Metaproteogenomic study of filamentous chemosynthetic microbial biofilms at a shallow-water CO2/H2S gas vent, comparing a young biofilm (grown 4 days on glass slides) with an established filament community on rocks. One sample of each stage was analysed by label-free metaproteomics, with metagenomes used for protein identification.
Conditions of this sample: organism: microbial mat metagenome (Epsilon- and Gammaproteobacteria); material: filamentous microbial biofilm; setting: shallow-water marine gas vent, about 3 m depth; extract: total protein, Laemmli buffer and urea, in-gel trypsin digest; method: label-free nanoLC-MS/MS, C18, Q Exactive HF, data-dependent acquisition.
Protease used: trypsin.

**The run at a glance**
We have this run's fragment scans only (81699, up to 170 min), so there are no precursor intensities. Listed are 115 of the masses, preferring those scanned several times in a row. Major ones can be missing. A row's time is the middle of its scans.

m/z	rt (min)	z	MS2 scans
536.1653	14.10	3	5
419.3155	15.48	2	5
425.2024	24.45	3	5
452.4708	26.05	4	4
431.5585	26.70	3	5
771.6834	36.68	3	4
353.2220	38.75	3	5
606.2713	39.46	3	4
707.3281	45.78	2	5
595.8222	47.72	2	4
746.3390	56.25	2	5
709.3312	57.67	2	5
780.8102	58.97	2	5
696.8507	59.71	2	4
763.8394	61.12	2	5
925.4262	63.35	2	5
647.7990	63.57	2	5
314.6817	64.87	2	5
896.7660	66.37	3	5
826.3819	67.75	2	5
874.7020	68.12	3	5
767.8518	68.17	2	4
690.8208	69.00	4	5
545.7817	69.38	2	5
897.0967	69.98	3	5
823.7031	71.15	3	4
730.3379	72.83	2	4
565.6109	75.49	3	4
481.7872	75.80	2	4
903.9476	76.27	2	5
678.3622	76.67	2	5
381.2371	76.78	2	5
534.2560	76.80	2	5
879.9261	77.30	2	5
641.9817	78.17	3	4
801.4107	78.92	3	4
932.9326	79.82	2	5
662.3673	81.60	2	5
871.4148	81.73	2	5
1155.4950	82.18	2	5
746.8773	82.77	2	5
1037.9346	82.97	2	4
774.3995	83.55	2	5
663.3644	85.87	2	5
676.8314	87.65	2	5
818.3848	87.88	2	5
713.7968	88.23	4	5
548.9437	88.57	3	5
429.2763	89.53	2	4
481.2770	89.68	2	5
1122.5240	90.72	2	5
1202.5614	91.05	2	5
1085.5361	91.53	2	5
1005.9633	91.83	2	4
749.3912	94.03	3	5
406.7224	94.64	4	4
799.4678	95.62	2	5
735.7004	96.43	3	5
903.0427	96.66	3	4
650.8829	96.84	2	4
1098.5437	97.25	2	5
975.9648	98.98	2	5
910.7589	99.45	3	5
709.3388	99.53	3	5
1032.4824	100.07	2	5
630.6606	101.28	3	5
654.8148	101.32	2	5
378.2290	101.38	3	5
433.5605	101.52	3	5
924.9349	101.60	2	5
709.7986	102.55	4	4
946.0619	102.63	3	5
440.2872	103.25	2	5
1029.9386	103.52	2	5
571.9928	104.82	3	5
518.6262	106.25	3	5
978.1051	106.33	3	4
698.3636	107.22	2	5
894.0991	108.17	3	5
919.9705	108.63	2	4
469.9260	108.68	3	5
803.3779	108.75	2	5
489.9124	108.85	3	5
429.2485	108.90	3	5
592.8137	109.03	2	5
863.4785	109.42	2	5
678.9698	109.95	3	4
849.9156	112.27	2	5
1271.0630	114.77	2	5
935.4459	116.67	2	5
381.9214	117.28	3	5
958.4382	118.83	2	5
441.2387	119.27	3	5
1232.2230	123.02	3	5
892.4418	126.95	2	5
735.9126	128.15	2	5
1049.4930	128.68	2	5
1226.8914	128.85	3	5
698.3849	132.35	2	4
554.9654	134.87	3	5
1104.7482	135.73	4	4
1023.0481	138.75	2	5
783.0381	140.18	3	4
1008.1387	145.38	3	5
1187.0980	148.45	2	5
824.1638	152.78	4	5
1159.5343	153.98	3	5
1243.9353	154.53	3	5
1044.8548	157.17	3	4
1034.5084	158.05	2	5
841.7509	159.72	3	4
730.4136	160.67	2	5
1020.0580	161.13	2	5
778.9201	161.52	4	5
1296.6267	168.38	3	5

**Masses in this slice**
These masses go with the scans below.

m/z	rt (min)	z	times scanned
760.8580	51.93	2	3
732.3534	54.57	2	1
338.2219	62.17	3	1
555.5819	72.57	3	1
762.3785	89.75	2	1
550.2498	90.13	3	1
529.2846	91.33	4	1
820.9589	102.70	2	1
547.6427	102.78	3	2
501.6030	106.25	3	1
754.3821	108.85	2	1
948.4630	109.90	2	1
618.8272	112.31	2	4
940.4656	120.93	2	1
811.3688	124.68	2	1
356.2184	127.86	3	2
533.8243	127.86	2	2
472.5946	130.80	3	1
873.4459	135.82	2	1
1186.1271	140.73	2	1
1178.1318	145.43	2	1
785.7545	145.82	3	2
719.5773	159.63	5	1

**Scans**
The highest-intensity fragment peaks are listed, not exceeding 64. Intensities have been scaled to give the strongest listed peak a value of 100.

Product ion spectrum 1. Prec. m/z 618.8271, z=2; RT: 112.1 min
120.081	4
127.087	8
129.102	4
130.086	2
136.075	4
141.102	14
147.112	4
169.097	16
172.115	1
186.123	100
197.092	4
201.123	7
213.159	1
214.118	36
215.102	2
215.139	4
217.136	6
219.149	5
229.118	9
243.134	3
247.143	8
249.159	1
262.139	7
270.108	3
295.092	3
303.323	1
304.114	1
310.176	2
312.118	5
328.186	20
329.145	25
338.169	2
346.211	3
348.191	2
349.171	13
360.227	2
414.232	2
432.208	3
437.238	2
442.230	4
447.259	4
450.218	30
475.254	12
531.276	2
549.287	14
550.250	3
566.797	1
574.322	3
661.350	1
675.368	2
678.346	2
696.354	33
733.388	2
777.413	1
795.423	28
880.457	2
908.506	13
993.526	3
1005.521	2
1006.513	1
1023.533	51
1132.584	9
Best candidate: unassigned

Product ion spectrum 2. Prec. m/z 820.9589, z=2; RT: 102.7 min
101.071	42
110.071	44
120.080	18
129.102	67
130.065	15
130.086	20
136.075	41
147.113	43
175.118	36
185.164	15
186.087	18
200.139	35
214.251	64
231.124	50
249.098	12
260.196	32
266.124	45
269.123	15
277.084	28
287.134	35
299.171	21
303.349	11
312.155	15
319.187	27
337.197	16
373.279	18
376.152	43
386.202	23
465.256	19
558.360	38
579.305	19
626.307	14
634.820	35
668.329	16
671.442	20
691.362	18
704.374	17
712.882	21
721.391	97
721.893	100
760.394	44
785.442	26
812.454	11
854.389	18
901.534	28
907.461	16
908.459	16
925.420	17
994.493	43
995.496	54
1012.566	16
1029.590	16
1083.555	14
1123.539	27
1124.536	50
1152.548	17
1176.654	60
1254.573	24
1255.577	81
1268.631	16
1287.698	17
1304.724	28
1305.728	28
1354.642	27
Best candidate: AKHQFQTEIGQLLK, secure, 99%
Assigned peaks:
101.071	42 immonium Q
110.071	44 immonium H
120.080	18 immonium F
129.102	67 y1-H2O
130.065	15 none
130.086	20 y1-NH3
136.075	41 none
147.113	43 y1
175.118	36 none
185.164	15 none
186.087	18 none
200.139	35 b2
214.251	64 none
231.124	50 none
249.098	12 none
260.196	32 y2
266.124	45 none
269.123	15 none
277.084	28 none
287.134	35 none
299.171	21 internal-IGQ
303.349	11 none
312.155	15 none
319.187	27 b3-H2O
337.197	16 b3
373.279	18 y3
376.152	43 none
386.202	23 none
465.256	19 b4
558.360	38 y5
579.305	19 none
626.307	14 b11-NH3(2+)
634.820	35 b11(2+)
668.329	16 none
671.442	20 y6
691.362	18 b12(2+)
704.374	17 none
712.882	21 y12-NH3(2+)
721.391	97 y12(2+)
721.893	100 y12(2+)+i
760.394	44 none
785.442	26 y13(2+)
812.454	11 none
854.389	18 none
901.534	28 y8
907.461	16 none
908.459	16 none
925.420	17 none
994.493	43 none
995.496	54 none
1012.566	16 y9-NH3
1029.590	16 y9
1083.555	14 b9
1123.539	27 b10-NH3
1124.536	50 none
1152.548	17 none
1176.654	60 y10
1254.573	24 none
1255.577	81 none
1268.631	16 b11
1287.698	17 y11-NH3
1304.724	28 y11
1305.728	28 y11+i
1354.642	27 none

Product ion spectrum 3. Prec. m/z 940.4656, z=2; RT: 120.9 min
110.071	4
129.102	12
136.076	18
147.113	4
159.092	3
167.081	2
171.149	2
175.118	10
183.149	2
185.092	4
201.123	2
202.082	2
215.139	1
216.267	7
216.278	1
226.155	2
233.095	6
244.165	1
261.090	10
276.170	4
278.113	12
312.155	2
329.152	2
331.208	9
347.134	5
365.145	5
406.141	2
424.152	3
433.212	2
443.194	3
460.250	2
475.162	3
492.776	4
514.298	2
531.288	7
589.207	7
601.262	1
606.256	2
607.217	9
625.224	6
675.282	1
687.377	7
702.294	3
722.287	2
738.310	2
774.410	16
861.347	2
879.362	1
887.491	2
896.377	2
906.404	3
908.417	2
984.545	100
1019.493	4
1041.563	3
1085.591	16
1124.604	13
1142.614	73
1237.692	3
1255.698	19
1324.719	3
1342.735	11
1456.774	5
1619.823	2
Best candidate: EMYNSLGTPISGVAEGVR, secure, 99%
Assigned peaks:
110.071	4 none
129.102	12 none
136.076	18 immonium Y
147.113	4 none
159.092	3 none
167.081	2 none
171.149	2 none
175.118	10 y1
183.149	2 none
185.092	4 none
201.123	2 internal-SL
202.082	2 internal-NS
215.139	1 none
216.267	7 none
216.278	1 none
226.155	2 none
233.095	6 a2
244.165	1 none
261.090	10 b2
276.170	4 none
278.113	12 internal-YN
312.155	2 none
329.152	2 none
331.208	9 y3
347.134	5 internal-YNS-H2O
365.145	5 internal-YNS
406.141	2 b3-H2O
424.152	3 b3
433.212	2 none
443.194	3 none
460.250	2 y4
475.162	3 none
492.776	4 y10(2+)
514.298	2 none
531.288	7 y5
589.207	7 none
601.262	1 none
606.256	2 none
607.217	9 b5-H2O
625.224	6 b5
675.282	1 none
687.377	7 y7
702.294	3 none
722.287	2 none
738.310	2 b6
774.410	16 y8
861.347	2 none
879.362	1 none
887.491	2 y9
896.377	2 b8
906.404	3 none
908.417	2 none
984.545	100 y10
1019.493	4 none
1041.563	3 none
1085.591	16 y11
1124.604	13 y12-H2O
1142.614	73 y12
1237.692	3 y13-H2O
1255.698	19 y13
1324.719	3 y14-H2O
1342.735	11 y14
1456.774	5 y15
1619.823	2 y16

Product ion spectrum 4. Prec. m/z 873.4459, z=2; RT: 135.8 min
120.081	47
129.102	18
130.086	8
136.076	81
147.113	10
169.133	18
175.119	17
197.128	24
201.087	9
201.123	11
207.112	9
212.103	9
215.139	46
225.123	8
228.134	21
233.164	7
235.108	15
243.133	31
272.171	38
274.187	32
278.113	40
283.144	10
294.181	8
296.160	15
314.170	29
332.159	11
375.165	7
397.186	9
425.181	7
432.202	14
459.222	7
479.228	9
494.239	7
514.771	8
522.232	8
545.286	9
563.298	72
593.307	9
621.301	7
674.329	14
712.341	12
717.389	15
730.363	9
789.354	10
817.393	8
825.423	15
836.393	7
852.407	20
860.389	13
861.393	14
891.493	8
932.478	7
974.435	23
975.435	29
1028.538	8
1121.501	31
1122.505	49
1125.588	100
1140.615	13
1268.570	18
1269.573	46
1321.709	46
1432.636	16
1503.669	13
Best candidate: GGYFPVPPVDSLNDLR, probable, 90%
Assigned peaks:
120.081	47 immonium F
129.102	18 none
130.086	8 none
136.076	81 immonium Y
147.113	10 none
169.133	18 none
175.119	17 y1
197.128	24 none
201.087	9 none
201.123	11 none
207.112	9 none
212.103	9 none
215.139	46 none
225.123	8 none
228.134	21 none
233.164	7 none
235.108	15 none
243.133	31 none
272.171	38 none
274.187	32 none
278.113	40 b3
283.144	10 none
294.181	8 internal-PVP
296.160	15 none
314.170	29 none
332.159	11 none
375.165	7 none
397.186	9 a4
425.181	7 b4
432.202	14 none
459.222	7 none
479.228	9 none
494.239	7 a5
514.771	8 y9(2+)
522.232	8 b5
545.286	9 none
563.298	72 y10(2+)
593.307	9 a6
621.301	7 b6
674.329	14 none
712.341	12 none
717.389	15 y6
730.363	9 none
789.354	10 none
817.393	8 none
825.423	15 none
836.393	7 none
852.407	20 none
860.389	13 none
861.393	14 none
891.493	8 none
932.478	7 none
974.435	23 none
975.435	29 none
1028.538	8 y9
1121.501	31 none
1122.505	49 none
1125.588	100 y10
1140.615	13 none
1268.570	18 none
1269.573	46 none
1321.709	46 y12
1432.636	16 none
1503.669	13 none

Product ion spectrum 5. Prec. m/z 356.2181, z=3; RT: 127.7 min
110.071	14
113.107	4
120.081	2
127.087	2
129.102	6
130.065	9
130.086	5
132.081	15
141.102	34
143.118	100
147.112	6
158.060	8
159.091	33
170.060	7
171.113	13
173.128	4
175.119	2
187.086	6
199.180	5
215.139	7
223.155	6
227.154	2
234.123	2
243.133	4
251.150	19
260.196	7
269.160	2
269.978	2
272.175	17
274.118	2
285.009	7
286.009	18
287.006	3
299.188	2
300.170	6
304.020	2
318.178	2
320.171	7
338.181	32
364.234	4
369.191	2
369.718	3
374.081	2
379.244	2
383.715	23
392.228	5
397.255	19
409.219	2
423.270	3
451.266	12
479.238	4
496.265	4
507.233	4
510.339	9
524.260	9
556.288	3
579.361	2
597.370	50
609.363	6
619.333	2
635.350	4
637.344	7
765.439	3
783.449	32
Best candidate: GLIWSLHLK, secure, 99%
Assigned peaks:
110.071	14 immonium H
113.107	4 none
120.081	2 none
127.087	2 none
129.102	6 y1-H2O
130.065	9 none
130.086	5 y1-NH3
132.081	15 none
141.102	34 none
143.118	100 a2
147.112	6 y1
158.060	8 none
159.091	33 immonium W
170.060	7 none
171.113	13 b2
173.128	4 none
175.119	2 none
187.086	6 none
199.180	5 none
215.139	7 none
223.155	6 internal-LH-CO
227.154	2 none
234.123	2 none
243.133	4 none
251.150	19 internal-LH
260.196	7 y2
269.160	2 none
269.978	2 none
272.175	17 internal-IW-CO
274.118	2 internal-WS
285.009	7 none
286.009	18 none
287.006	3 none
299.188	2 y5(2+)
300.170	6 internal-IW
304.020	2 none
318.178	2 none
320.171	7 internal-SLH-H2O
338.181	32 internal-SLH
364.234	4 internal-LHL
369.191	2 none
369.718	3 none
374.081	2 none
379.244	2 y3-H2O
383.715	23 y6-NH3(2+)
392.228	5 y6(2+)
397.255	19 y3
409.219	2 none
423.270	3 none
451.266	12 internal-SLHL
479.238	4 none
496.265	4 none
507.233	4 none
510.339	9 y4
524.260	9 internal-WSLH
556.288	3 none
579.361	2 y5-H2O
597.370	50 y5
609.363	6 none
619.333	2 none
635.350	4 none
637.344	7 none
765.439	3 y6-H2O
783.449	32 y6

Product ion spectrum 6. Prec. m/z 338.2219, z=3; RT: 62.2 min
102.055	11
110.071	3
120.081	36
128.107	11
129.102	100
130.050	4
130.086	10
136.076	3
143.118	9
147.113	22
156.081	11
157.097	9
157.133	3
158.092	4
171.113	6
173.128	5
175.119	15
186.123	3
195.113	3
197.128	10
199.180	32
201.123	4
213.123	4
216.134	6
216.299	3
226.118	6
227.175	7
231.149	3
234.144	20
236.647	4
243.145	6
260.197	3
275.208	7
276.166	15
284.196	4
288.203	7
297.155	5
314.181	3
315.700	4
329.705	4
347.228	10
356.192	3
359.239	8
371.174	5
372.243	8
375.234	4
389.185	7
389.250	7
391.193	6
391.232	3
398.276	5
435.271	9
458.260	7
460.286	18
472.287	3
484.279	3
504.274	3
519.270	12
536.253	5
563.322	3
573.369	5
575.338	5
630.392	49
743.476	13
Best candidate: GVILGIANKK, secure, 99%
Assigned peaks:
102.055	11 none
110.071	3 none
120.081	36 none
128.107	11 none
129.102	100 a2
130.050	4 none
130.086	10 y1-NH3
136.076	3 none
143.118	9 none
147.113	22 y1
156.081	11 none
157.097	9 b2
157.133	3 none
158.092	4 none
171.113	6 none
173.128	5 none
175.119	15 none
186.123	3 none
195.113	3 none
197.128	10 none
199.180	32 none
201.123	4 none
213.123	4 none
216.134	6 none
216.299	3 none
226.118	6 none
227.175	7 none
231.149	3 none
234.144	20 none
236.647	4 none
243.145	6 none
260.197	3 none
275.208	7 y2
276.166	15 none
284.196	4 internal-ILG
288.203	7 none
297.155	5 none
314.181	3 internal-ANK
315.700	4 y6(2+)
329.705	4 none
347.228	10 none
356.192	3 internal-GIAN
359.239	8 none
371.174	5 none
372.243	8 y7(2+)
375.234	4 none
389.185	7 none
389.250	7 y3
391.193	6 none
391.232	3 none
398.276	5 none
435.271	9 none
458.260	7 none
460.286	18 y4
472.287	3 none
484.279	3 none
504.274	3 none
519.270	12 none
536.253	5 none
563.322	3 none
573.369	5 y5
575.338	5 none
630.392	49 y6
743.476	13 y7

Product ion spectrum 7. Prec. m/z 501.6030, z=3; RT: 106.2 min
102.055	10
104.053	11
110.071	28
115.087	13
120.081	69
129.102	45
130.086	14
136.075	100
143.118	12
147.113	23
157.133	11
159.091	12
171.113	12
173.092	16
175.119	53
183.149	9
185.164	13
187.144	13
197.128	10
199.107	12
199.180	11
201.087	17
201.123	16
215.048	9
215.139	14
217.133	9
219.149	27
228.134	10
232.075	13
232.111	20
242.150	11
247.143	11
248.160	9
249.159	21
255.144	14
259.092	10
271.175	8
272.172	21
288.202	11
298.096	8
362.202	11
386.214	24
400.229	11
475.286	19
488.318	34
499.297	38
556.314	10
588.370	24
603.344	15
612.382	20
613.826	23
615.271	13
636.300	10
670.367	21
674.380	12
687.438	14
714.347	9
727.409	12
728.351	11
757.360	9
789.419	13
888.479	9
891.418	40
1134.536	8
Best candidate: YLDRDIDILNPR, secure, 99%
Assigned peaks:
102.055	10 none
104.053	11 none
110.071	28 none
115.087	13 none
120.081	69 none
129.102	45 none
130.086	14 none
136.075	100 immonium Y
143.118	12 none
147.113	23 none
157.133	11 none
159.091	12 none
171.113	12 none
173.092	16 none
175.119	53 y1
183.149	9 none
185.164	13 none
187.144	13 none
197.128	10 none
199.107	12 none
199.180	11 none
201.087	17 none
201.123	16 none
215.048	9 none
215.139	14 none
217.133	9 none
219.149	27 none
228.134	10 none
232.075	13 none
232.111	20 none
242.150	11 none
247.143	11 none
248.160	9 none
249.159	21 a2
255.144	14 y2-NH3
259.092	10 none
271.175	8 none
272.172	21 y2
288.202	11 none
298.096	8 none
362.202	11 none
386.214	24 y3
400.229	11 none
475.286	19 none
488.318	34 none
499.297	38 y4
556.314	10 y9(2+)
588.370	24 none
603.344	15 none
612.382	20 y5
613.826	23 y10(2+)
615.271	13 none
636.300	10 none
670.367	21 y11(2+)
674.380	12 none
687.438	14 none
714.347	9 none
727.409	12 y6
728.351	11 none
757.360	9 none
789.419	13 none
888.479	9 none
891.418	40 b7
1134.536	8 none

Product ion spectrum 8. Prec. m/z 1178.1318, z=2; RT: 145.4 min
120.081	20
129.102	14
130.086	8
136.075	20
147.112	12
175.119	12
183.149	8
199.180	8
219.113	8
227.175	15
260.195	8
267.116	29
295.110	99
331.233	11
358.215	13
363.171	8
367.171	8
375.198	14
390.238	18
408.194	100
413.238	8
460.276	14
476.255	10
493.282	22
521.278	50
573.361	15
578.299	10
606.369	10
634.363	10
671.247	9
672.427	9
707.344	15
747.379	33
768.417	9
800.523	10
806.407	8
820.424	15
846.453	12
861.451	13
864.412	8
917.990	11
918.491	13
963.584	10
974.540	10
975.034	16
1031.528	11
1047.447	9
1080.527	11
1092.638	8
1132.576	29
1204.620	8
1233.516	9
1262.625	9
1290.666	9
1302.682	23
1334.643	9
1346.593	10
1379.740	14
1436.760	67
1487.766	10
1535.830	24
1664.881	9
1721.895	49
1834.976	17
Best candidate: YMILLGEVGGTEEYKVIEAIK, secure, 99%
Assigned peaks:
120.081	20 none
129.102	14 y1-H2O
130.086	8 y1-NH3
136.075	20 immonium Y
147.112	12 y1
175.119	12 none
183.149	8 none
199.180	8 internal-IL-CO
219.113	8 none
227.175	15 internal-IL
260.195	8 y2
267.116	29 a2
295.110	99 b2
331.233	11 y3
358.215	13 internal-MIL
363.171	8 none
367.171	8 none
375.198	14 none
390.238	18 none
408.194	100 b3
413.238	8 internal-LLGE
460.276	14 y4
476.255	10 none
493.282	22 a4
521.278	50 b4
573.361	15 y5
578.299	10 none
606.369	10 a5
634.363	10 b5
671.247	9 none
672.427	9 y6
707.344	15 none
747.379	33 none
768.417	9 y14(2+)
800.523	10 y7
806.407	8 none
820.424	15 b7
846.453	12 none
861.451	13 y16(2+)
864.412	8 none
917.990	11 y17(2+)
918.491	13 y17(2+)+i
963.584	10 y8
974.540	10 y18(2+)
975.034	16 y18(2+)+i
1031.528	11 none
1047.447	9 none
1080.527	11 none
1092.638	8 y9
1132.576	29 none
1204.620	8 none
1233.516	9 none
1262.625	9 none
1290.666	9 none
1302.682	23 none
1334.643	9 none
1346.593	10 none
1379.740	14 y12
1436.760	67 y13
1487.766	10 none
1535.830	24 y14
1664.881	9 y15
1721.895	49 y16
1834.976	17 y17

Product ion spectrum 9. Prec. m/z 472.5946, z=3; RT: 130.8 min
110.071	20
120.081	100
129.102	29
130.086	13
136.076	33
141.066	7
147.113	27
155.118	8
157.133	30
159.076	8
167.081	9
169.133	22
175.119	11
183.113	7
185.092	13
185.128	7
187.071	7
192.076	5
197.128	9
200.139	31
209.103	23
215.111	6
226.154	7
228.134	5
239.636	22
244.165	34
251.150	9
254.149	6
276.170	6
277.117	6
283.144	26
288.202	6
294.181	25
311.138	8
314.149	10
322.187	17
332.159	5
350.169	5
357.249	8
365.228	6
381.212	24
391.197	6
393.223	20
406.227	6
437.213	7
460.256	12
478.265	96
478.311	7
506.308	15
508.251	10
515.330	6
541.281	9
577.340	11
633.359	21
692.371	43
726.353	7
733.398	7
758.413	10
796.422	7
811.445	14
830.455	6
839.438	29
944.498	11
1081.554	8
Best candidate: AIAHLADFVPSFK, secure, 99%
Assigned peaks:
110.071	20 immonium H
120.081	100 immonium F
129.102	29 y1-H2O
130.086	13 y1-NH3
136.076	33 none
141.066	7 none
147.113	27 y1
155.118	8 none
157.133	30 a2
159.076	8 internal-AD-CO
167.081	9 internal-PS-H2O
169.133	22 internal-VP-CO
175.119	11 none
183.113	7 none
185.092	13 internal-PS
185.128	7 b2
187.071	7 internal-AD
192.076	5 none
197.128	9 internal-VP
200.139	31 none
209.103	23 internal-AH
215.111	6 none
226.154	7 none
228.134	5 none
239.636	22 y4(2+)
244.165	34 none
251.150	9 internal-HL
254.149	6 none
276.170	6 y2-H2O
277.117	6 none
283.144	26 none
288.202	6 none
294.181	25 y2
311.138	8 none
314.149	10 internal-PSF-H2O
322.187	17 internal-IAH
332.159	5 internal-PSF
350.169	5 none
357.249	8 none
365.228	6 a4
381.212	24 y3
391.197	6 none
393.223	20 b4
406.227	6 none
437.213	7 internal-HLAD
460.256	12 y4-H2O
478.265	96 y4
478.311	7 a5
506.308	15 b5
508.251	10 none
515.330	6 none
541.281	9 none
577.340	11 b6
633.359	21 none
692.371	43 b7
726.353	7 none
733.398	7 none
758.413	10 none
796.422	7 none
811.445	14 a8
830.455	6 none
839.438	29 b8
944.498	11 none
1081.554	8 none

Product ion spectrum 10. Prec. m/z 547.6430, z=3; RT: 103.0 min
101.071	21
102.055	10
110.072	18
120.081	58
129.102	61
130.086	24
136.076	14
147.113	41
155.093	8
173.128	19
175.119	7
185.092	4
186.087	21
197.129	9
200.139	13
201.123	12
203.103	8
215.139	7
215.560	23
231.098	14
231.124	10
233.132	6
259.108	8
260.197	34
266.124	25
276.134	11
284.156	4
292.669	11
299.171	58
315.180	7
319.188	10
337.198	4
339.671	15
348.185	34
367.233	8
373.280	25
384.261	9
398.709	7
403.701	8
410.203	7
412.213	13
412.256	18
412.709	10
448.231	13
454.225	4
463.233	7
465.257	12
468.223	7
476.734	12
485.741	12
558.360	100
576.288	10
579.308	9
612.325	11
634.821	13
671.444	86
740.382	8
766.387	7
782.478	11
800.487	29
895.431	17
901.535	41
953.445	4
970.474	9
The same neutral mass as scan 2, in a different charge state and at about the same time. Shared peaks include that scan's b4, b11(2+), y1, y2, y3, y5, y6 and y8.
Best candidate: AKHQFQTEIGQLLK, secure, 99%
Assigned peaks:
101.071	21 immonium Q
102.055	10 immonium E
110.072	18 immonium H
120.081	58 immonium F
129.102	61 y1-H2O
130.086	24 y1-NH3
136.076	14 none
147.113	41 y1
155.093	8 none
173.128	19 none
175.119	7 none
185.092	4 none
186.087	21 internal-GQ
197.129	9 none
200.139	13 b2
201.123	12 none
203.103	8 internal-TE-CO
215.139	7 none
215.560	23 none
231.098	14 internal-TE
231.124	10 none
233.132	6 b4(2+)
259.108	8 none
260.197	34 y2
266.124	25 internal-HQ
276.134	11 internal-QF
284.156	4 none
292.669	11 none
299.171	58 internal-IGQ
315.180	7 none
319.188	10 b3-H2O
337.198	4 b3
339.671	15 none
348.185	34 none
367.233	8 none
373.280	25 y3
384.261	9 none
398.709	7 none
403.701	8 none
410.203	7 none
412.213	13 b7-H2O(2+)
412.256	18 internal-IGQL
412.709	10 b7-NH3(2+)
448.231	13 b4-NH3
454.225	4 none
463.233	7 none
465.257	12 b4
468.223	7 none
476.734	12 b8-H2O(2+)
485.741	12 b8(2+)
558.360	100 y5
576.288	10 none
579.308	9 none
612.325	11 b5
634.821	13 b11(2+)
671.444	86 y6
740.382	8 b6
766.387	7 none
782.478	11 y7-H2O
800.487	29 y7
895.431	17 none
901.535	41 y8
953.445	4 b8-NH3
970.474	9 b8

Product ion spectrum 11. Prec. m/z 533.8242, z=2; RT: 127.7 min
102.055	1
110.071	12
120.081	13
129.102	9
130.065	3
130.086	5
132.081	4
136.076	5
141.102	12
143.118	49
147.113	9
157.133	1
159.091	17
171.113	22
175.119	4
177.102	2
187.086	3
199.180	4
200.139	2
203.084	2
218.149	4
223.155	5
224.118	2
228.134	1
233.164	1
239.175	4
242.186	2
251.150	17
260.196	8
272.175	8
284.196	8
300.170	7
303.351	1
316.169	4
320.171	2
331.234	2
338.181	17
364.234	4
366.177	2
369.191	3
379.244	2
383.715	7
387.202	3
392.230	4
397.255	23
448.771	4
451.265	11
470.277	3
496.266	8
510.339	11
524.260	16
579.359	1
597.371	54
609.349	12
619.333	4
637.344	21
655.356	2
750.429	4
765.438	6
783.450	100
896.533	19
The same neutral mass as scan 5, at another charge and at about the same time. The peaks in common include that scan's b2, y1, y2, y3, y4, y5, y6 and y6(2+).
Best candidate: GLIWSLHLK, secure, 99%
Assigned peaks:
102.055	1 none
110.071	12 immonium H
120.081	13 none
129.102	9 y1-H2O
130.065	3 none
130.086	5 y1-NH3
132.081	4 none
136.076	5 none
141.102	12 none
143.118	49 a2
147.113	9 y1
157.133	1 none
159.091	17 immonium W
171.113	22 b2
175.119	4 none
177.102	2 none
187.086	3 none
199.180	4 none
200.139	2 none
203.084	2 none
218.149	4 none
223.155	5 internal-LH-CO
224.118	2 none
228.134	1 none
233.164	1 none
239.175	4 none
242.186	2 y2-H2O
251.150	17 internal-LH
260.196	8 y2
272.175	8 internal-IW-CO
284.196	8 b3
300.170	7 internal-IW
303.351	1 none
316.169	4 none
320.171	2 internal-SLH-H2O
331.234	2 none
338.181	17 internal-SLH
364.234	4 internal-LHL
366.177	2 none
369.191	3 internal-IWS-H2O
379.244	2 y3-H2O
383.715	7 y6-NH3(2+)
387.202	3 internal-IWS
392.230	4 y6(2+)
397.255	23 y3
448.771	4 y7(2+)
451.265	11 internal-SLHL
470.277	3 b4
496.266	8 none
510.339	11 y4
524.260	16 internal-WSLH
579.359	1 y5-H2O
597.371	54 y5
609.349	12 none
619.333	4 none
637.344	21 none
655.356	2 none
750.429	4 none
765.438	6 y6-H2O
783.450	100 y6
896.533	19 y7

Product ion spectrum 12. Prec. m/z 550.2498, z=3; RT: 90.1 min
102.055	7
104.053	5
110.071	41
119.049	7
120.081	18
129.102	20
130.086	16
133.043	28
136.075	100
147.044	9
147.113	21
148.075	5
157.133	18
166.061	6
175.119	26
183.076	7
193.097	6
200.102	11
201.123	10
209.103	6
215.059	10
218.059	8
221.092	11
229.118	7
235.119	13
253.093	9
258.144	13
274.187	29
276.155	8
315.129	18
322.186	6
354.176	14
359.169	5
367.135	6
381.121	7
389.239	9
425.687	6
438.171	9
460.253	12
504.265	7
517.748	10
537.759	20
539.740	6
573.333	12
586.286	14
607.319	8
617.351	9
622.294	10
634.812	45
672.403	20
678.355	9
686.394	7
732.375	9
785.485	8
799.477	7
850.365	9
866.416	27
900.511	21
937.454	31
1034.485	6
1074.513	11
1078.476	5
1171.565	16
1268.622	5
Best candidate: YGC(+57.02)PPHAGMAFGLDR, secure, 99%
Assigned peaks:
102.055	7 none
104.053	5 immonium M
110.071	41 immonium H
119.049	7 none
120.081	18 immonium F
129.102	20 none
130.086	16 none
133.043	28 immonium C(cam)
136.075	100 immonium Y
147.044	9 none
147.113	21 none
148.075	5 none
157.133	18 none
166.061	6 none
175.119	26 y1
183.076	7 none
193.097	6 a2
200.102	11 none
201.123	10 internal-LD-CO
209.103	6 internal-HA
215.059	10 none
218.059	8 internal-GC(+57.02)
221.092	11 b2
229.118	7 internal-LD
235.119	13 internal-PH
253.093	9 none
258.144	13 none
274.187	29 none
276.155	8 none
315.129	18 none
322.186	6 none
354.176	14 none
359.169	5 none
367.135	6 none
381.121	7 b3
389.239	9 none
425.687	6 none
438.171	9 none
460.253	12 y4
504.265	7 none
517.748	10 none
537.759	20 y10(2+)
539.740	6 none
573.333	12 none
586.286	14 y11(2+)
607.319	8 y5
617.351	9 none
622.294	10 none
634.812	45 y12(2+)
672.403	20 none
678.355	9 y6
686.394	7 none
732.375	9 none
785.485	8 none
799.477	7 none
850.365	9 none
866.416	27 y8
900.511	21 none
937.454	31 y9
1034.485	6 none
1074.513	11 y10
1078.476	5 none
1171.565	16 y11
1268.622	5 y12

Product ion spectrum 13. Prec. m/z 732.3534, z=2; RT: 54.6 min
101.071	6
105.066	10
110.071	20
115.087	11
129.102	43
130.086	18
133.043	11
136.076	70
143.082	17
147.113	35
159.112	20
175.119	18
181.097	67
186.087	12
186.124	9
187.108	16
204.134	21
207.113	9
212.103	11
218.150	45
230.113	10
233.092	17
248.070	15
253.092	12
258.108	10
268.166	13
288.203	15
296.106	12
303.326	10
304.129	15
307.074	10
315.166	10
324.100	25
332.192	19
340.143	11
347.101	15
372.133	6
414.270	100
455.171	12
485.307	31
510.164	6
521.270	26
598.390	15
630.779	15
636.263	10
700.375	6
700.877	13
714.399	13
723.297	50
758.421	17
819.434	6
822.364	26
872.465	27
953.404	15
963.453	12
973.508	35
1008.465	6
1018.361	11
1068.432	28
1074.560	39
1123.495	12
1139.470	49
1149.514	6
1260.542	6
Best candidate: AASC(+57.02)TTNC(+57.02)LAPVAK, secure, 99%
Assigned peaks:
101.071	6 none
105.066	10 none
110.071	20 none
115.087	11 a2
129.102	43 y1-H2O
130.086	18 y1-NH3
133.043	11 immonium C(cam)
136.076	70 none
143.082	17 b2
147.113	35 y1
159.112	20 none
175.119	18 none
181.097	67 none
186.087	12 none
186.124	9 none
187.108	16 none
204.134	21 none
207.113	9 none
212.103	11 b3-H2O
218.150	45 y2
230.113	10 b3
233.092	17 none
248.070	15 none
253.092	12 none
258.108	10 none
268.166	13 internal-APV
288.203	15 none
296.106	12 none
303.326	10 none
304.129	15 none
307.074	10 none
315.166	10 none
324.100	25 none
332.192	19 none
340.143	11 none
347.101	15 none
372.133	6 b4-H2O
414.270	100 y4
455.171	12 none
485.307	31 y5
510.164	6 none
521.270	26 none
598.390	15 y6
630.779	15 none
636.263	10 none
700.375	6 none
700.877	13 none
714.399	13 none
723.297	50 none
758.421	17 y7
819.434	6 none
822.364	26 none
872.465	27 y8
953.404	15 none
963.453	12 none
973.508	35 y9
1008.465	6 none
1018.361	11 none
1068.432	28 none
1074.560	39 y10
1123.495	12 none
1139.470	49 none
1149.514	6 none
1260.542	6 none

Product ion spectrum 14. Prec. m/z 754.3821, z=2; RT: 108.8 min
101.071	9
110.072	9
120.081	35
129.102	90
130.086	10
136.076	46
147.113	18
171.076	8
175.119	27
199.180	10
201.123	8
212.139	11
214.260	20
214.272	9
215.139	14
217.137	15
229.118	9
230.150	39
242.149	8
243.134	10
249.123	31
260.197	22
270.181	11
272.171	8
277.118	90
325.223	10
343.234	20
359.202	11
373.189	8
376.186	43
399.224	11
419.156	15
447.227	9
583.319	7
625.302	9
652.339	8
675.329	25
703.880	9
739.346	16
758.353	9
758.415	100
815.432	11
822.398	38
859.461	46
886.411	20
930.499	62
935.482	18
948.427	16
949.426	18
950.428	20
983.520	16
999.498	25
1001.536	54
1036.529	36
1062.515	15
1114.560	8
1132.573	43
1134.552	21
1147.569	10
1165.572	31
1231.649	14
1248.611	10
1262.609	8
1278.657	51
Best candidate: FEVMAATPTLSNAR, secure, 99%
Assigned peaks:
101.071	9 none
110.072	9 none
120.081	35 immonium F
129.102	90 none
130.086	10 none
136.076	46 none
147.113	18 none
171.076	8 none
175.119	27 y1
199.180	10 none
201.123	8 none
212.139	11 none
214.260	20 none
214.272	9 none
215.139	14 none
217.137	15 none
229.118	9 none
230.150	39 none
242.149	8 none
243.134	10 none
249.123	31 a2
260.197	22 none
270.181	11 none
272.171	8 none
277.118	90 b2
325.223	10 none
343.234	20 none
359.202	11 none
373.189	8 internal-VMAA
376.186	43 b3
399.224	11 internal-PTLS
419.156	15 none
447.227	9 y4
583.319	7 none
625.302	9 none
652.339	8 none
675.329	25 none
703.880	9 none
739.346	16 none
758.353	9 none
758.415	100 y7
815.432	11 none
822.398	38 none
859.461	46 y8
886.411	20 none
930.499	62 y9
935.482	18 none
948.427	16 none
949.426	18 none
950.428	20 none
983.520	16 y10-H2O
999.498	25 none
1001.536	54 y10
1036.529	36 none
1062.515	15 none
1114.560	8 y11-H2O
1132.573	43 y11
1134.552	21 none
1147.569	10 none
1165.572	31 none
1231.649	14 y12
1248.611	10 none
1262.609	8 b12
1278.657	51 none

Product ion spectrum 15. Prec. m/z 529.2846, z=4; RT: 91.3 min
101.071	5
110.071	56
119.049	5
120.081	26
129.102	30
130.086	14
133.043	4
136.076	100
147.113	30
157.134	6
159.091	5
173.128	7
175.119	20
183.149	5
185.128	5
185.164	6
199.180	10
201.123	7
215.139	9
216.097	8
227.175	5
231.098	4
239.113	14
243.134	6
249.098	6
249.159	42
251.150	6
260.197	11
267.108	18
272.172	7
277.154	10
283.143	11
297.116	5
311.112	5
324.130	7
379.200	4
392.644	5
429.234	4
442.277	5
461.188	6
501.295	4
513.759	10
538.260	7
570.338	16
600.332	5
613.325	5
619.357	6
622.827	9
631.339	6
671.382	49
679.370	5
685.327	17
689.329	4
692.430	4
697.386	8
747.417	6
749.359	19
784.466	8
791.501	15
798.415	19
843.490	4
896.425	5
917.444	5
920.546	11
Best candidate: YLLETHIHADHITGAGPLR, secure, 99%
Assigned peaks:
101.071	5 none
110.071	56 immonium H
119.049	5 none
120.081	26 none
129.102	30 none
130.086	14 none
133.043	4 none
136.076	100 immonium Y
147.113	30 none
157.134	6 none
159.091	5 none
173.128	7 none
175.119	20 y1
183.149	5 none
185.128	5 none
185.164	6 none
199.180	10 internal-LL-CO
201.123	7 none
215.139	9 internal-IT
216.097	8 none
227.175	5 internal-LL
231.098	4 internal-ET
239.113	14 internal-TH
243.134	6 internal-LE
249.098	6 none
249.159	42 a2
251.150	6 internal-HI
260.197	11 none
267.108	18 none
272.172	7 none
277.154	10 b2
283.143	11 none
297.116	5 none
311.112	5 none
324.130	7 internal-HAD
379.200	4 b6(2+)
392.644	5 none
429.234	4 none
442.277	5 y4
461.188	6 internal-HADH
501.295	4 none
513.759	10 none
538.260	7 none
570.338	16 y6
600.332	5 none
613.325	5 y17(3+)
619.357	6 none
622.827	9 y12(2+)
631.339	6 none
671.382	49 y7
679.370	5 y13(2+)
685.327	17 none
689.329	4 none
692.430	4 none
697.386	8 none
747.417	6 none
749.359	19 none
784.466	8 y8
791.501	15 none
798.415	19 y15(2+)
843.490	4 none
896.425	5 none
917.444	5 none
920.546	11 none

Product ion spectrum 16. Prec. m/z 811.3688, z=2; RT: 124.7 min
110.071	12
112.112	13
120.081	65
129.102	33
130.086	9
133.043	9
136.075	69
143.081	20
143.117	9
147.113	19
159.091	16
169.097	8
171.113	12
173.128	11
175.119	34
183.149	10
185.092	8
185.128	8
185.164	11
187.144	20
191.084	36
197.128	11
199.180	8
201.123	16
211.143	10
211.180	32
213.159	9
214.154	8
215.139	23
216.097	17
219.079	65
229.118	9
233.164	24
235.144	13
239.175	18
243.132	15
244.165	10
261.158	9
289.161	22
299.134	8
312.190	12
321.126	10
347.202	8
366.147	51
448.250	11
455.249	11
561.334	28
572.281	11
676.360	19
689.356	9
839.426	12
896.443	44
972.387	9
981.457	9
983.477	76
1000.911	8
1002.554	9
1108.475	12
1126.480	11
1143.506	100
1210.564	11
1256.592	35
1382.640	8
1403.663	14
Best candidate: SMFLC(+57.02)SGYDLTTAR, secure, 99%
Assigned peaks:
110.071	12 none
112.112	13 none
120.081	65 immonium F
129.102	33 none
130.086	9 none
133.043	9 immonium C(cam)
136.075	69 immonium Y
143.081	20 none
143.117	9 none
147.113	19 none
159.091	16 none
169.097	8 none
171.113	12 none
173.128	11 none
175.119	34 y1
183.149	10 none
185.092	8 none
185.128	8 none
185.164	11 none
187.144	20 internal-LT-CO
191.084	36 a2
197.128	11 internal-LT-H2O
199.180	8 none
201.123	16 internal-DL-CO
211.143	10 none
211.180	32 none
213.159	9 none
214.154	8 none
215.139	23 internal-LT
216.097	17 none
219.079	65 b2
229.118	9 internal-DL
233.164	24 internal-FL-CO
235.144	13 none
239.175	18 none
243.132	15 none
244.165	10 none
261.158	9 internal-FL
289.161	22 none
299.134	8 none
312.190	12 none
321.126	10 none
347.202	8 y3
366.147	51 b3
448.250	11 y4
455.249	11 none
561.334	28 y5
572.281	11 none
676.360	19 y6
689.356	9 none
839.426	12 y7
896.443	44 y8
972.387	9 none
981.457	9 none
983.477	76 y9
1000.911	8 none
1002.554	9 none
1108.475	12 none
1126.480	11 y10-NH3
1143.506	100 y10
1210.564	11 none
1256.592	35 y11
1382.640	8 none
1403.663	14 y12

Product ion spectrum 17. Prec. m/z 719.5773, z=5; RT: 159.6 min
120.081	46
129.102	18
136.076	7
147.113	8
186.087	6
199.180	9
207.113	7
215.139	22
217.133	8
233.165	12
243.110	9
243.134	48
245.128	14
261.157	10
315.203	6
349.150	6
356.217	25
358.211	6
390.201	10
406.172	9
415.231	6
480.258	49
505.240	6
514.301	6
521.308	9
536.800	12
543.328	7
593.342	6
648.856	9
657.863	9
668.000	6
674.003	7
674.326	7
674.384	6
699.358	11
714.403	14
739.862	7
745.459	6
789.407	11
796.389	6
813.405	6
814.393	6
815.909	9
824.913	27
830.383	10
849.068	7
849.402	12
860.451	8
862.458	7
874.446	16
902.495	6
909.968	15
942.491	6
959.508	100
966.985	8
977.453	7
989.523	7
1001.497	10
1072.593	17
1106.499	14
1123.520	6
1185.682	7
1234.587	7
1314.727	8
Best candidate: ATGLKDEDFEKPFIGVANSFIEIIPGHFFLNK, secure, 99%
Assigned peaks:
120.081	46 immonium F
129.102	18 y1-H2O
136.076	7 none
147.113	8 y1
186.087	6 internal-AN
199.180	9 none
207.113	7 none
215.139	22 internal-IE-CO
217.133	8 internal-PF-CO
233.165	12 none
243.110	9 none
243.134	48 internal-IE
245.128	14 internal-PF
261.157	10 y2
315.203	6 none
349.150	6 internal-NSF
356.217	25 internal-IEI
358.211	6 internal-PFI
390.201	10 internal-FIE
406.172	9 none
415.231	6 internal-PFIG
480.258	49 y8(2+)
505.240	6 none
514.301	6 internal-PFIGV
521.308	9 y4
536.800	12 y9(2+)
543.328	7 none
593.342	6 y10(2+)
648.856	9 y11-H2O(2+)
657.863	9 y11(2+)
668.000	6 none
674.003	7 b19(3+)
674.326	7 none
674.384	6 none
699.358	11 internal-PGHFFL
714.403	14 y12(2+)
739.862	7 b13(2+)
745.459	6 none
789.407	11 none
796.389	6 none
813.405	6 none
814.393	6 none
815.909	9 b15-H2O(2+)
824.913	27 b15(2+)
830.383	10 b8
849.068	7 none
849.402	12 none
860.451	8 none
862.458	7 y7
874.446	16 b16(2+)
902.495	6 none
909.968	15 b17(2+)
942.491	6 y8-NH3
959.508	100 y8
966.985	8 b18(2+)
977.453	7 b9
989.523	7 none
1001.497	10 b19-H2O(2+)
1072.593	17 y9
1106.499	14 b10
1123.520	6 none
1185.682	7 y10
1234.587	7 b11
1314.727	8 y11

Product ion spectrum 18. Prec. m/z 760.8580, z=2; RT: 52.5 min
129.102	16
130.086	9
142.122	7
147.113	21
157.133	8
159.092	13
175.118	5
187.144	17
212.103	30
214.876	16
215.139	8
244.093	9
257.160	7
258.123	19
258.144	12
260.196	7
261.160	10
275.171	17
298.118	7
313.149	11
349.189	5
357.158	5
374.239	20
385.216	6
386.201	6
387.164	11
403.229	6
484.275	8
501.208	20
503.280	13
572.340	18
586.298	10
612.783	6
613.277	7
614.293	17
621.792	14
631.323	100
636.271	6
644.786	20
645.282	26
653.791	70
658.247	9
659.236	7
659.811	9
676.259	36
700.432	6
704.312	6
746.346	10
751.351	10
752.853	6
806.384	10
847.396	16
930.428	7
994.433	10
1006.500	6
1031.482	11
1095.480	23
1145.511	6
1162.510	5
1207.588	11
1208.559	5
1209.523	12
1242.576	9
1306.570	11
Best candidate: LTPNTM(+15.99)TDPMQQK, secure, 99%
Assigned peaks:
129.102	16 y1-H2O
130.086	9 y1-NH3
142.122	7 none
147.113	21 y1
157.133	8 none
159.092	13 none
175.118	5 none
187.144	17 a2
212.103	30 internal-PN
214.876	16 none
215.139	8 b2
244.093	9 none
257.160	7 y2-H2O
258.123	19 none
258.144	12 y2-NH3
260.196	7 none
261.160	10 none
275.171	17 y2
298.118	7 none
313.149	11 internal-TPN
349.189	5 none
357.158	5 internal-PMQ
374.239	20 none
385.216	6 y3-H2O
386.201	6 y3-NH3
387.164	11 none
403.229	6 y3
484.275	8 none
501.208	20 none
503.280	13 none
572.340	18 none
586.298	10 none
612.783	6 none
613.277	7 none
614.293	17 y5-NH3
621.792	14 y11-CH4SO(2+)
631.323	100 y5
636.271	6 none
644.786	20 y11-H2O(2+)
645.282	26 y11-NH3(2+)
653.791	70 y11(2+)
658.247	9 none
659.236	7 none
659.811	9 none
676.259	36 internal-PNTM(+15.99)TD
700.432	6 none
704.312	6 y12(2+)
746.346	10 y6
751.351	10 none
752.853	6 none
806.384	10 none
847.396	16 y7
930.428	7 y8-CH4SO
994.433	10 y8
1006.500	6 none
1031.482	11 y9-CH4SO
1095.480	23 y9
1145.511	6 none
1162.510	5 none
1207.588	11 none
1208.559	5 none
1209.523	12 y10
1242.576	9 y11-CH4SO
1306.570	11 y11

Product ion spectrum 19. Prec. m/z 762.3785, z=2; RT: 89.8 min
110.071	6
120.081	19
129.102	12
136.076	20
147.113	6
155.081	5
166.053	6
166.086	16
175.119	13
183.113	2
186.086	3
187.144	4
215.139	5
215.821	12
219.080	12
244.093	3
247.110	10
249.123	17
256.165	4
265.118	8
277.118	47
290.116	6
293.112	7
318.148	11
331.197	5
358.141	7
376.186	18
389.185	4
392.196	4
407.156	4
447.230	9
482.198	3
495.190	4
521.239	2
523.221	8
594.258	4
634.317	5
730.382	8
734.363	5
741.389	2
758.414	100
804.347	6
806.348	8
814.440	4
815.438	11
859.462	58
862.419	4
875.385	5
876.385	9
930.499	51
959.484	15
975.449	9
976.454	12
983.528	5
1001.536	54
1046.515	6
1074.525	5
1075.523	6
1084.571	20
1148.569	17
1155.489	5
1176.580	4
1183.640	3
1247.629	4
Relative to scan 14, this peptide measures about 15.99 Da heavier. Shared peaks include scan 14's b2, b3, y1, y4, y7, y8, y9 and y10. Moved by the same mass: scan 14's y11 to 1148.569, y12 to 1247.629.
Best candidate: FEVM(+15.99)AATPTLSNAR, secure, 99%
Assigned peaks:
110.071	6 none
120.081	19 immonium F
129.102	12 none
136.076	20 none
147.113	6 none
155.081	5 none
166.053	6 none
166.086	16 none
175.119	13 y1
183.113	2 none
186.086	3 internal-NA
187.144	4 internal-TL-CO
215.139	5 internal-TL
215.821	12 none
219.080	12 internal-M(+15.99)A
244.093	3 none
247.110	10 internal-VM(+15.99)
249.123	17 a2
256.165	4 none
265.118	8 none
277.118	47 b2
290.116	6 internal-M(+15.99)AA
293.112	7 none
318.148	11 internal-VM(+15.99)A
331.197	5 none
358.141	7 none
376.186	18 b3
389.185	4 internal-VM(+15.99)AA
392.196	4 none
407.156	4 none
447.230	9 y4
482.198	3 none
495.190	4 none
521.239	2 none
523.221	8 b4
594.258	4 b5
634.317	5 none
730.382	8 precursor-CH4SO(2+)
734.363	5 none
741.389	2 y7-NH3
758.414	100 y7
804.347	6 none
806.348	8 none
814.440	4 none
815.438	11 none
859.462	58 y8
862.419	4 none
875.385	5 none
876.385	9 none
930.499	51 y9
959.484	15 none
975.449	9 none
976.454	12 none
983.528	5 y10-H2O
1001.536	54 y10
1046.515	6 none
1074.525	5 none
1075.523	6 none
1084.571	20 y11-CH4SO
1148.569	17 y11
1155.489	5 none
1176.580	4 none
1183.640	3 y12-CH4SO
1247.629	4 y12

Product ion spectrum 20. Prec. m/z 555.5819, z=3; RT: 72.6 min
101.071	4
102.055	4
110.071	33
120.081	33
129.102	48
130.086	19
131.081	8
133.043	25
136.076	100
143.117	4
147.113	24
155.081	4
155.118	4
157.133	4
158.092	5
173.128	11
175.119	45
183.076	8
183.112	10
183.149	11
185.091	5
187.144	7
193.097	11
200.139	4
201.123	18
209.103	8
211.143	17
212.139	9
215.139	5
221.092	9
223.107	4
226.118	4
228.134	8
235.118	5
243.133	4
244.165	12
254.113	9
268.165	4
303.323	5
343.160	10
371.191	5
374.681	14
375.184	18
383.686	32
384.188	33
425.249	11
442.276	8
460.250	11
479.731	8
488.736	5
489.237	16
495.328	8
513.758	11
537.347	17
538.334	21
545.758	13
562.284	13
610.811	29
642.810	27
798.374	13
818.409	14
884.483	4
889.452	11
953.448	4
Relative to scan 12, the neutral mass is about 16.00 Da heavier. The peaks in common include that scan's b2, y1 and y4. Shifted by that mass, divided by the ion's charge: scan 12's y9 to 953.448, y10(2+) to 545.758, y12(2+) to 642.810.
Best candidate: YGC(+57.02)PPHAGM(+15.99)AFGLDR, probable, 90%
Assigned peaks:
101.071	4 none
102.055	4 none
110.071	33 immonium H
120.081	33 immonium F
129.102	48 none
130.086	19 none
131.081	8 none
133.043	25 immonium C(cam)
136.076	100 immonium Y
143.117	4 none
147.113	24 none
155.081	4 none
155.118	4 none
157.133	4 none
158.092	5 y1-NH3
173.128	11 none
175.119	45 y1
183.076	8 none
183.112	10 none
183.149	11 none
185.091	5 none
187.144	7 none
193.097	11 a2
200.139	4 none
201.123	18 none
209.103	8 none
211.143	17 none
212.139	9 none
215.139	5 none
221.092	9 b2
223.107	4 none
226.118	4 none
228.134	8 none
235.118	5 none
243.133	4 none
244.165	12 none
254.113	9 none
268.165	4 none
303.323	5 none
343.160	10 none
371.191	5 none
374.681	14 none
375.184	18 none
383.686	32 none
384.188	33 none
425.249	11 none
442.276	8 none
460.250	11 y4
479.731	8 none
488.736	5 none
489.237	16 none
495.328	8 none
513.758	11 y10-CH4SO(2+)
537.347	17 none
538.334	21 none
545.758	13 y10(2+)
562.284	13 none
610.811	29 y12-CH4SO(2+)
642.810	27 y12(2+)
798.374	13 none
818.409	14 y8-CH4SO
884.483	4 none
889.452	11 y9-CH4SO
953.448	4 y9

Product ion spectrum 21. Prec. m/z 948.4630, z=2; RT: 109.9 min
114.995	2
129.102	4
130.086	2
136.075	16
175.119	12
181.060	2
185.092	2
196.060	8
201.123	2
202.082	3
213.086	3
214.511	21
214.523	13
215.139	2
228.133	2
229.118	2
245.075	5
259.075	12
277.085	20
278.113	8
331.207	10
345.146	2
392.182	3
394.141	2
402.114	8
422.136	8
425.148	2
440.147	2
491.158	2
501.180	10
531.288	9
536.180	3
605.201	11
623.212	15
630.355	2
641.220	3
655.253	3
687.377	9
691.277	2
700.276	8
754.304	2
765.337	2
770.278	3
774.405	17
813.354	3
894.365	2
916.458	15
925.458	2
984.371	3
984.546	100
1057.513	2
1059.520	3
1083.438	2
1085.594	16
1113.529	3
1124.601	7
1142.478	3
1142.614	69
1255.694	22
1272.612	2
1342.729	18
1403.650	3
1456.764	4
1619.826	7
Against scan 3, this peptide measures about 15.99 Da heavier. The peaks in common include that scan's y8, y10, y11, y12, y13, y14, y15 and y16. Moved by the same mass: that scan's b2 to 277.085, b3 to 440.147, b5 to 641.220, b6 to 754.304.
Best candidate: EM(+15.99)YNSLGTPISGVAEGVR, secure, 99%
Assigned peaks:
114.995	2 none
129.102	4 none
130.086	2 none
136.075	16 immonium Y
175.119	12 y1
181.060	2 none
185.092	2 none
196.060	8 none
201.123	2 internal-SL
202.082	3 internal-NS
213.086	3 b2-CH4SO
214.511	21 none
214.523	13 none
215.139	2 none
228.133	2 internal-GVA
229.118	2 none
245.075	5 none
259.075	12 b2-H2O
277.085	20 b2
278.113	8 internal-YN
331.207	10 y3
345.146	2 none
392.182	3 none
394.141	2 none
402.114	8 none
422.136	8 b3-H2O
425.148	2 internal-M(+15.99)YN
440.147	2 b3
491.158	2 none
501.180	10 none
531.288	9 y5
536.180	3 b4-H2O
605.201	11 none
623.212	15 b5-H2O
630.355	2 y6
641.220	3 b5
655.253	3 none
687.377	9 y7
691.277	2 none
700.276	8 none
754.304	2 b6
765.337	2 none
770.278	3 none
774.405	17 y8
813.354	3 none
894.365	2 b8-H2O
916.458	15 precursor-CH4SO(2+)
925.458	2 none
984.371	3 none
984.546	100 y10
1057.513	2 none
1059.520	3 none
1083.438	2 none
1085.594	16 y11
1113.529	3 none
1124.601	7 y12-H2O
1142.478	3 none
1142.614	69 y12
1255.694	22 y13
1272.612	2 none
1342.729	18 y14
1403.650	3 none
1456.764	4 y15
1619.826	7 y16

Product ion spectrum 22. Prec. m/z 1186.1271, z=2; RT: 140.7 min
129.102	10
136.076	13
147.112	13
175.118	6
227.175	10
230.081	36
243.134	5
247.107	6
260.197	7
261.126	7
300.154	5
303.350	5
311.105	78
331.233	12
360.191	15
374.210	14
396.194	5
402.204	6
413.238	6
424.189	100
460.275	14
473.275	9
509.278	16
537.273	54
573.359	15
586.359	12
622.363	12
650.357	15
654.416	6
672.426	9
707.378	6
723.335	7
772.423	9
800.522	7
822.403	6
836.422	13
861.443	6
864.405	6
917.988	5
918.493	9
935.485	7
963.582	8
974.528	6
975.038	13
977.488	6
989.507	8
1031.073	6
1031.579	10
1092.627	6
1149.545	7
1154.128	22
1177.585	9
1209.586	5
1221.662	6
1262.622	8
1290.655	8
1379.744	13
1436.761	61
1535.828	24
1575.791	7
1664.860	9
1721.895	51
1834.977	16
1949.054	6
Compared with scan 8, this peptide measures about 15.99 Da heavier. Shared peaks include that scan's y13, y14, y15, y16, y16(2+), y17, y17(2+) and y18(2+). Moved by the same mass: that scan's b2 to 311.105, b3 to 424.189, b4 to 537.273, b5 to 650.357, b7 to 836.422.
Best candidate: YM(+15.99)ILLGEVGGTEEYKVIEAIK, secure, 99%
Assigned peaks:
129.102	10 y1-H2O
136.076	13 immonium Y
147.112	13 y1
175.118	6 none
227.175	10 internal-IL
230.081	36 none
243.134	5 internal-IE
247.107	6 b2-CH4SO
260.197	7 y2
261.126	7 internal-M(+15.99)I
300.154	5 internal-LGE
303.350	5 none
311.105	78 b2
331.233	12 y3
360.191	15 b3-CH4SO
374.210	14 internal-M(+15.99)IL
396.194	5 a3
402.204	6 none
413.238	6 internal-LLGE
424.189	100 b3
460.275	14 y4
473.275	9 b4-CH4SO
509.278	16 a4
537.273	54 b4
573.359	15 y5
586.359	12 b5-CH4SO
622.363	12 a5
650.357	15 b5
654.416	6 y6-H2O
672.426	9 y6
707.378	6 b6
723.335	7 none
772.423	9 b7-CH4SO
800.522	7 y7
822.403	6 none
836.422	13 b7
861.443	6 y16(2+)
864.405	6 none
917.988	5 y17(2+)
918.493	9 y17(2+)+i
935.485	7 b8
963.582	8 y8
974.528	6 y18(2+)
975.038	13 y18(2+)+i
977.488	6 none
989.507	8 none
1031.073	6 y19(2+)
1031.579	10 y19(2+)+i
1092.627	6 y9
1149.545	7 none
1154.128	22 precursor-CH4SO(2+)
1177.585	9 none
1209.586	5 none
1221.662	6 y10
1262.622	8 none
1290.655	8 none
1379.744	13 y12
1436.761	61 y13
1535.828	24 y14
1575.791	7 none
1664.860	9 y15
1721.895	51 y16
1834.977	16 y17
1949.054	6 none

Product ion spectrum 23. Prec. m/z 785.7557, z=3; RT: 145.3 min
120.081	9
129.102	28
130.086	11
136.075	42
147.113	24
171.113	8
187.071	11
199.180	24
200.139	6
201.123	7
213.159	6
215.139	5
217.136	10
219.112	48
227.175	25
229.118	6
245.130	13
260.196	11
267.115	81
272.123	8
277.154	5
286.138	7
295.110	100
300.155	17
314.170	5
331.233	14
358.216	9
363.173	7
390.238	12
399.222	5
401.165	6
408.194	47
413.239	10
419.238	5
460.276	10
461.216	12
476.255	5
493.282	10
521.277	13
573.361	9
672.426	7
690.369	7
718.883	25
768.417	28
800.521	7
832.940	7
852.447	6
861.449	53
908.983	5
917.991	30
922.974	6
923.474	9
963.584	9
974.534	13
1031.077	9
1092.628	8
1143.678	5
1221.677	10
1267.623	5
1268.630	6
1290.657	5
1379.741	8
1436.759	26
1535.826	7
Same neutral mass as scan 8, in a different charge state and at about the same time. Recurring here: that scan's y9, y12, y13, y14, y14(2+), y16(2+), y17(2+) and y18(2+).
Best candidate: YMILLGEVGGTEEYKVIEAIK, secure, 99%
Assigned peaks:
120.081	9 none
129.102	28 y1-H2O
130.086	11 y1-NH3
136.075	42 immonium Y
147.113	24 y1
171.113	8 internal-LG
187.071	11 internal-GE
199.180	24 internal-IL-CO
200.139	6 none
201.123	7 internal-EV-CO
213.159	6 internal-VI
215.139	5 none
217.136	10 internal-MI-CO
219.112	48 none
227.175	25 internal-IL
229.118	6 internal-EV
245.130	13 internal-MI
260.196	11 y2
267.115	81 a2
272.123	8 none
277.154	5 none
286.138	7 internal-GEV
295.110	100 b2
300.155	17 internal-LGE
314.170	5 internal-IEA
331.233	14 y3
358.216	9 internal-MIL
363.173	7 none
390.238	12 none
399.222	5 internal-LGEV
401.165	6 none
408.194	47 b3
413.239	10 internal-LLGE
419.238	5 none
460.276	10 y4
461.216	12 none
476.255	5 none
493.282	10 a4
521.277	13 b4
573.361	9 y5
672.426	7 y6
690.369	7 y12(2+)
718.883	25 y13(2+)
768.417	28 y14(2+)
800.521	7 y7
832.940	7 y15(2+)
852.447	6 y16-H2O(2+)
861.449	53 y16(2+)
908.983	5 y17-H2O(2+)
917.991	30 y17(2+)
922.974	6 none
923.474	9 none
963.584	9 y8
974.534	13 y18(2+)
1031.077	9 y19(2+)
1092.628	8 y9
1143.678	5 none
1221.677	10 y10
1267.623	5 none
1268.630	6 none
1290.657	5 none
1379.741	8 y12
1436.759	26 y13
1535.826	7 y14

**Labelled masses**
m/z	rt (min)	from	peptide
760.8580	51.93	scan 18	LTPNTM(+15.99)TDPMQQK
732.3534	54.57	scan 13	AASC(+57.02)TTNC(+57.02)LAPVAK
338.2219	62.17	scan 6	GVILGIANKK
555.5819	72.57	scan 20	YGC(+57.02)PPHAGM(+15.99)AFGLDR
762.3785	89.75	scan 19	FEVM(+15.99)AATPTLSNAR
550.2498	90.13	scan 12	YGC(+57.02)PPHAGMAFGLDR
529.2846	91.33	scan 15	YLLETHIHADHITGAGPLR
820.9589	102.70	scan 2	AKHQFQTEIGQLLK
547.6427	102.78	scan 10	AKHQFQTEIGQLLK
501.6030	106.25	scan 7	YLDRDIDILNPR
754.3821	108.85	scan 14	FEVMAATPTLSNAR
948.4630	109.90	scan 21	EM(+15.99)YNSLGTPISGVAEGVR
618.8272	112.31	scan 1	no label
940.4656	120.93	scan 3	EMYNSLGTPISGVAEGVR
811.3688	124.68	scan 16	SMFLC(+57.02)SGYDLTTAR
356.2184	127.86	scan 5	GLIWSLHLK
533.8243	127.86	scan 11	GLIWSLHLK
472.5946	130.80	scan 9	AIAHLADFVPSFK
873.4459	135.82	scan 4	GGYFPVPPVDSLNDLR
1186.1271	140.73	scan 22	YM(+15.99)ILLGEVGGTEEYKVIEAIK
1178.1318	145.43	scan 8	YMILLGEVGGTEEYKVIEAIK
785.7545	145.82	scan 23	YMILLGEVGGTEEYKVIEAIK
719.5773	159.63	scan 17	ATGLKDEDFEKPFIGVANSFIEIIPGHFFLNK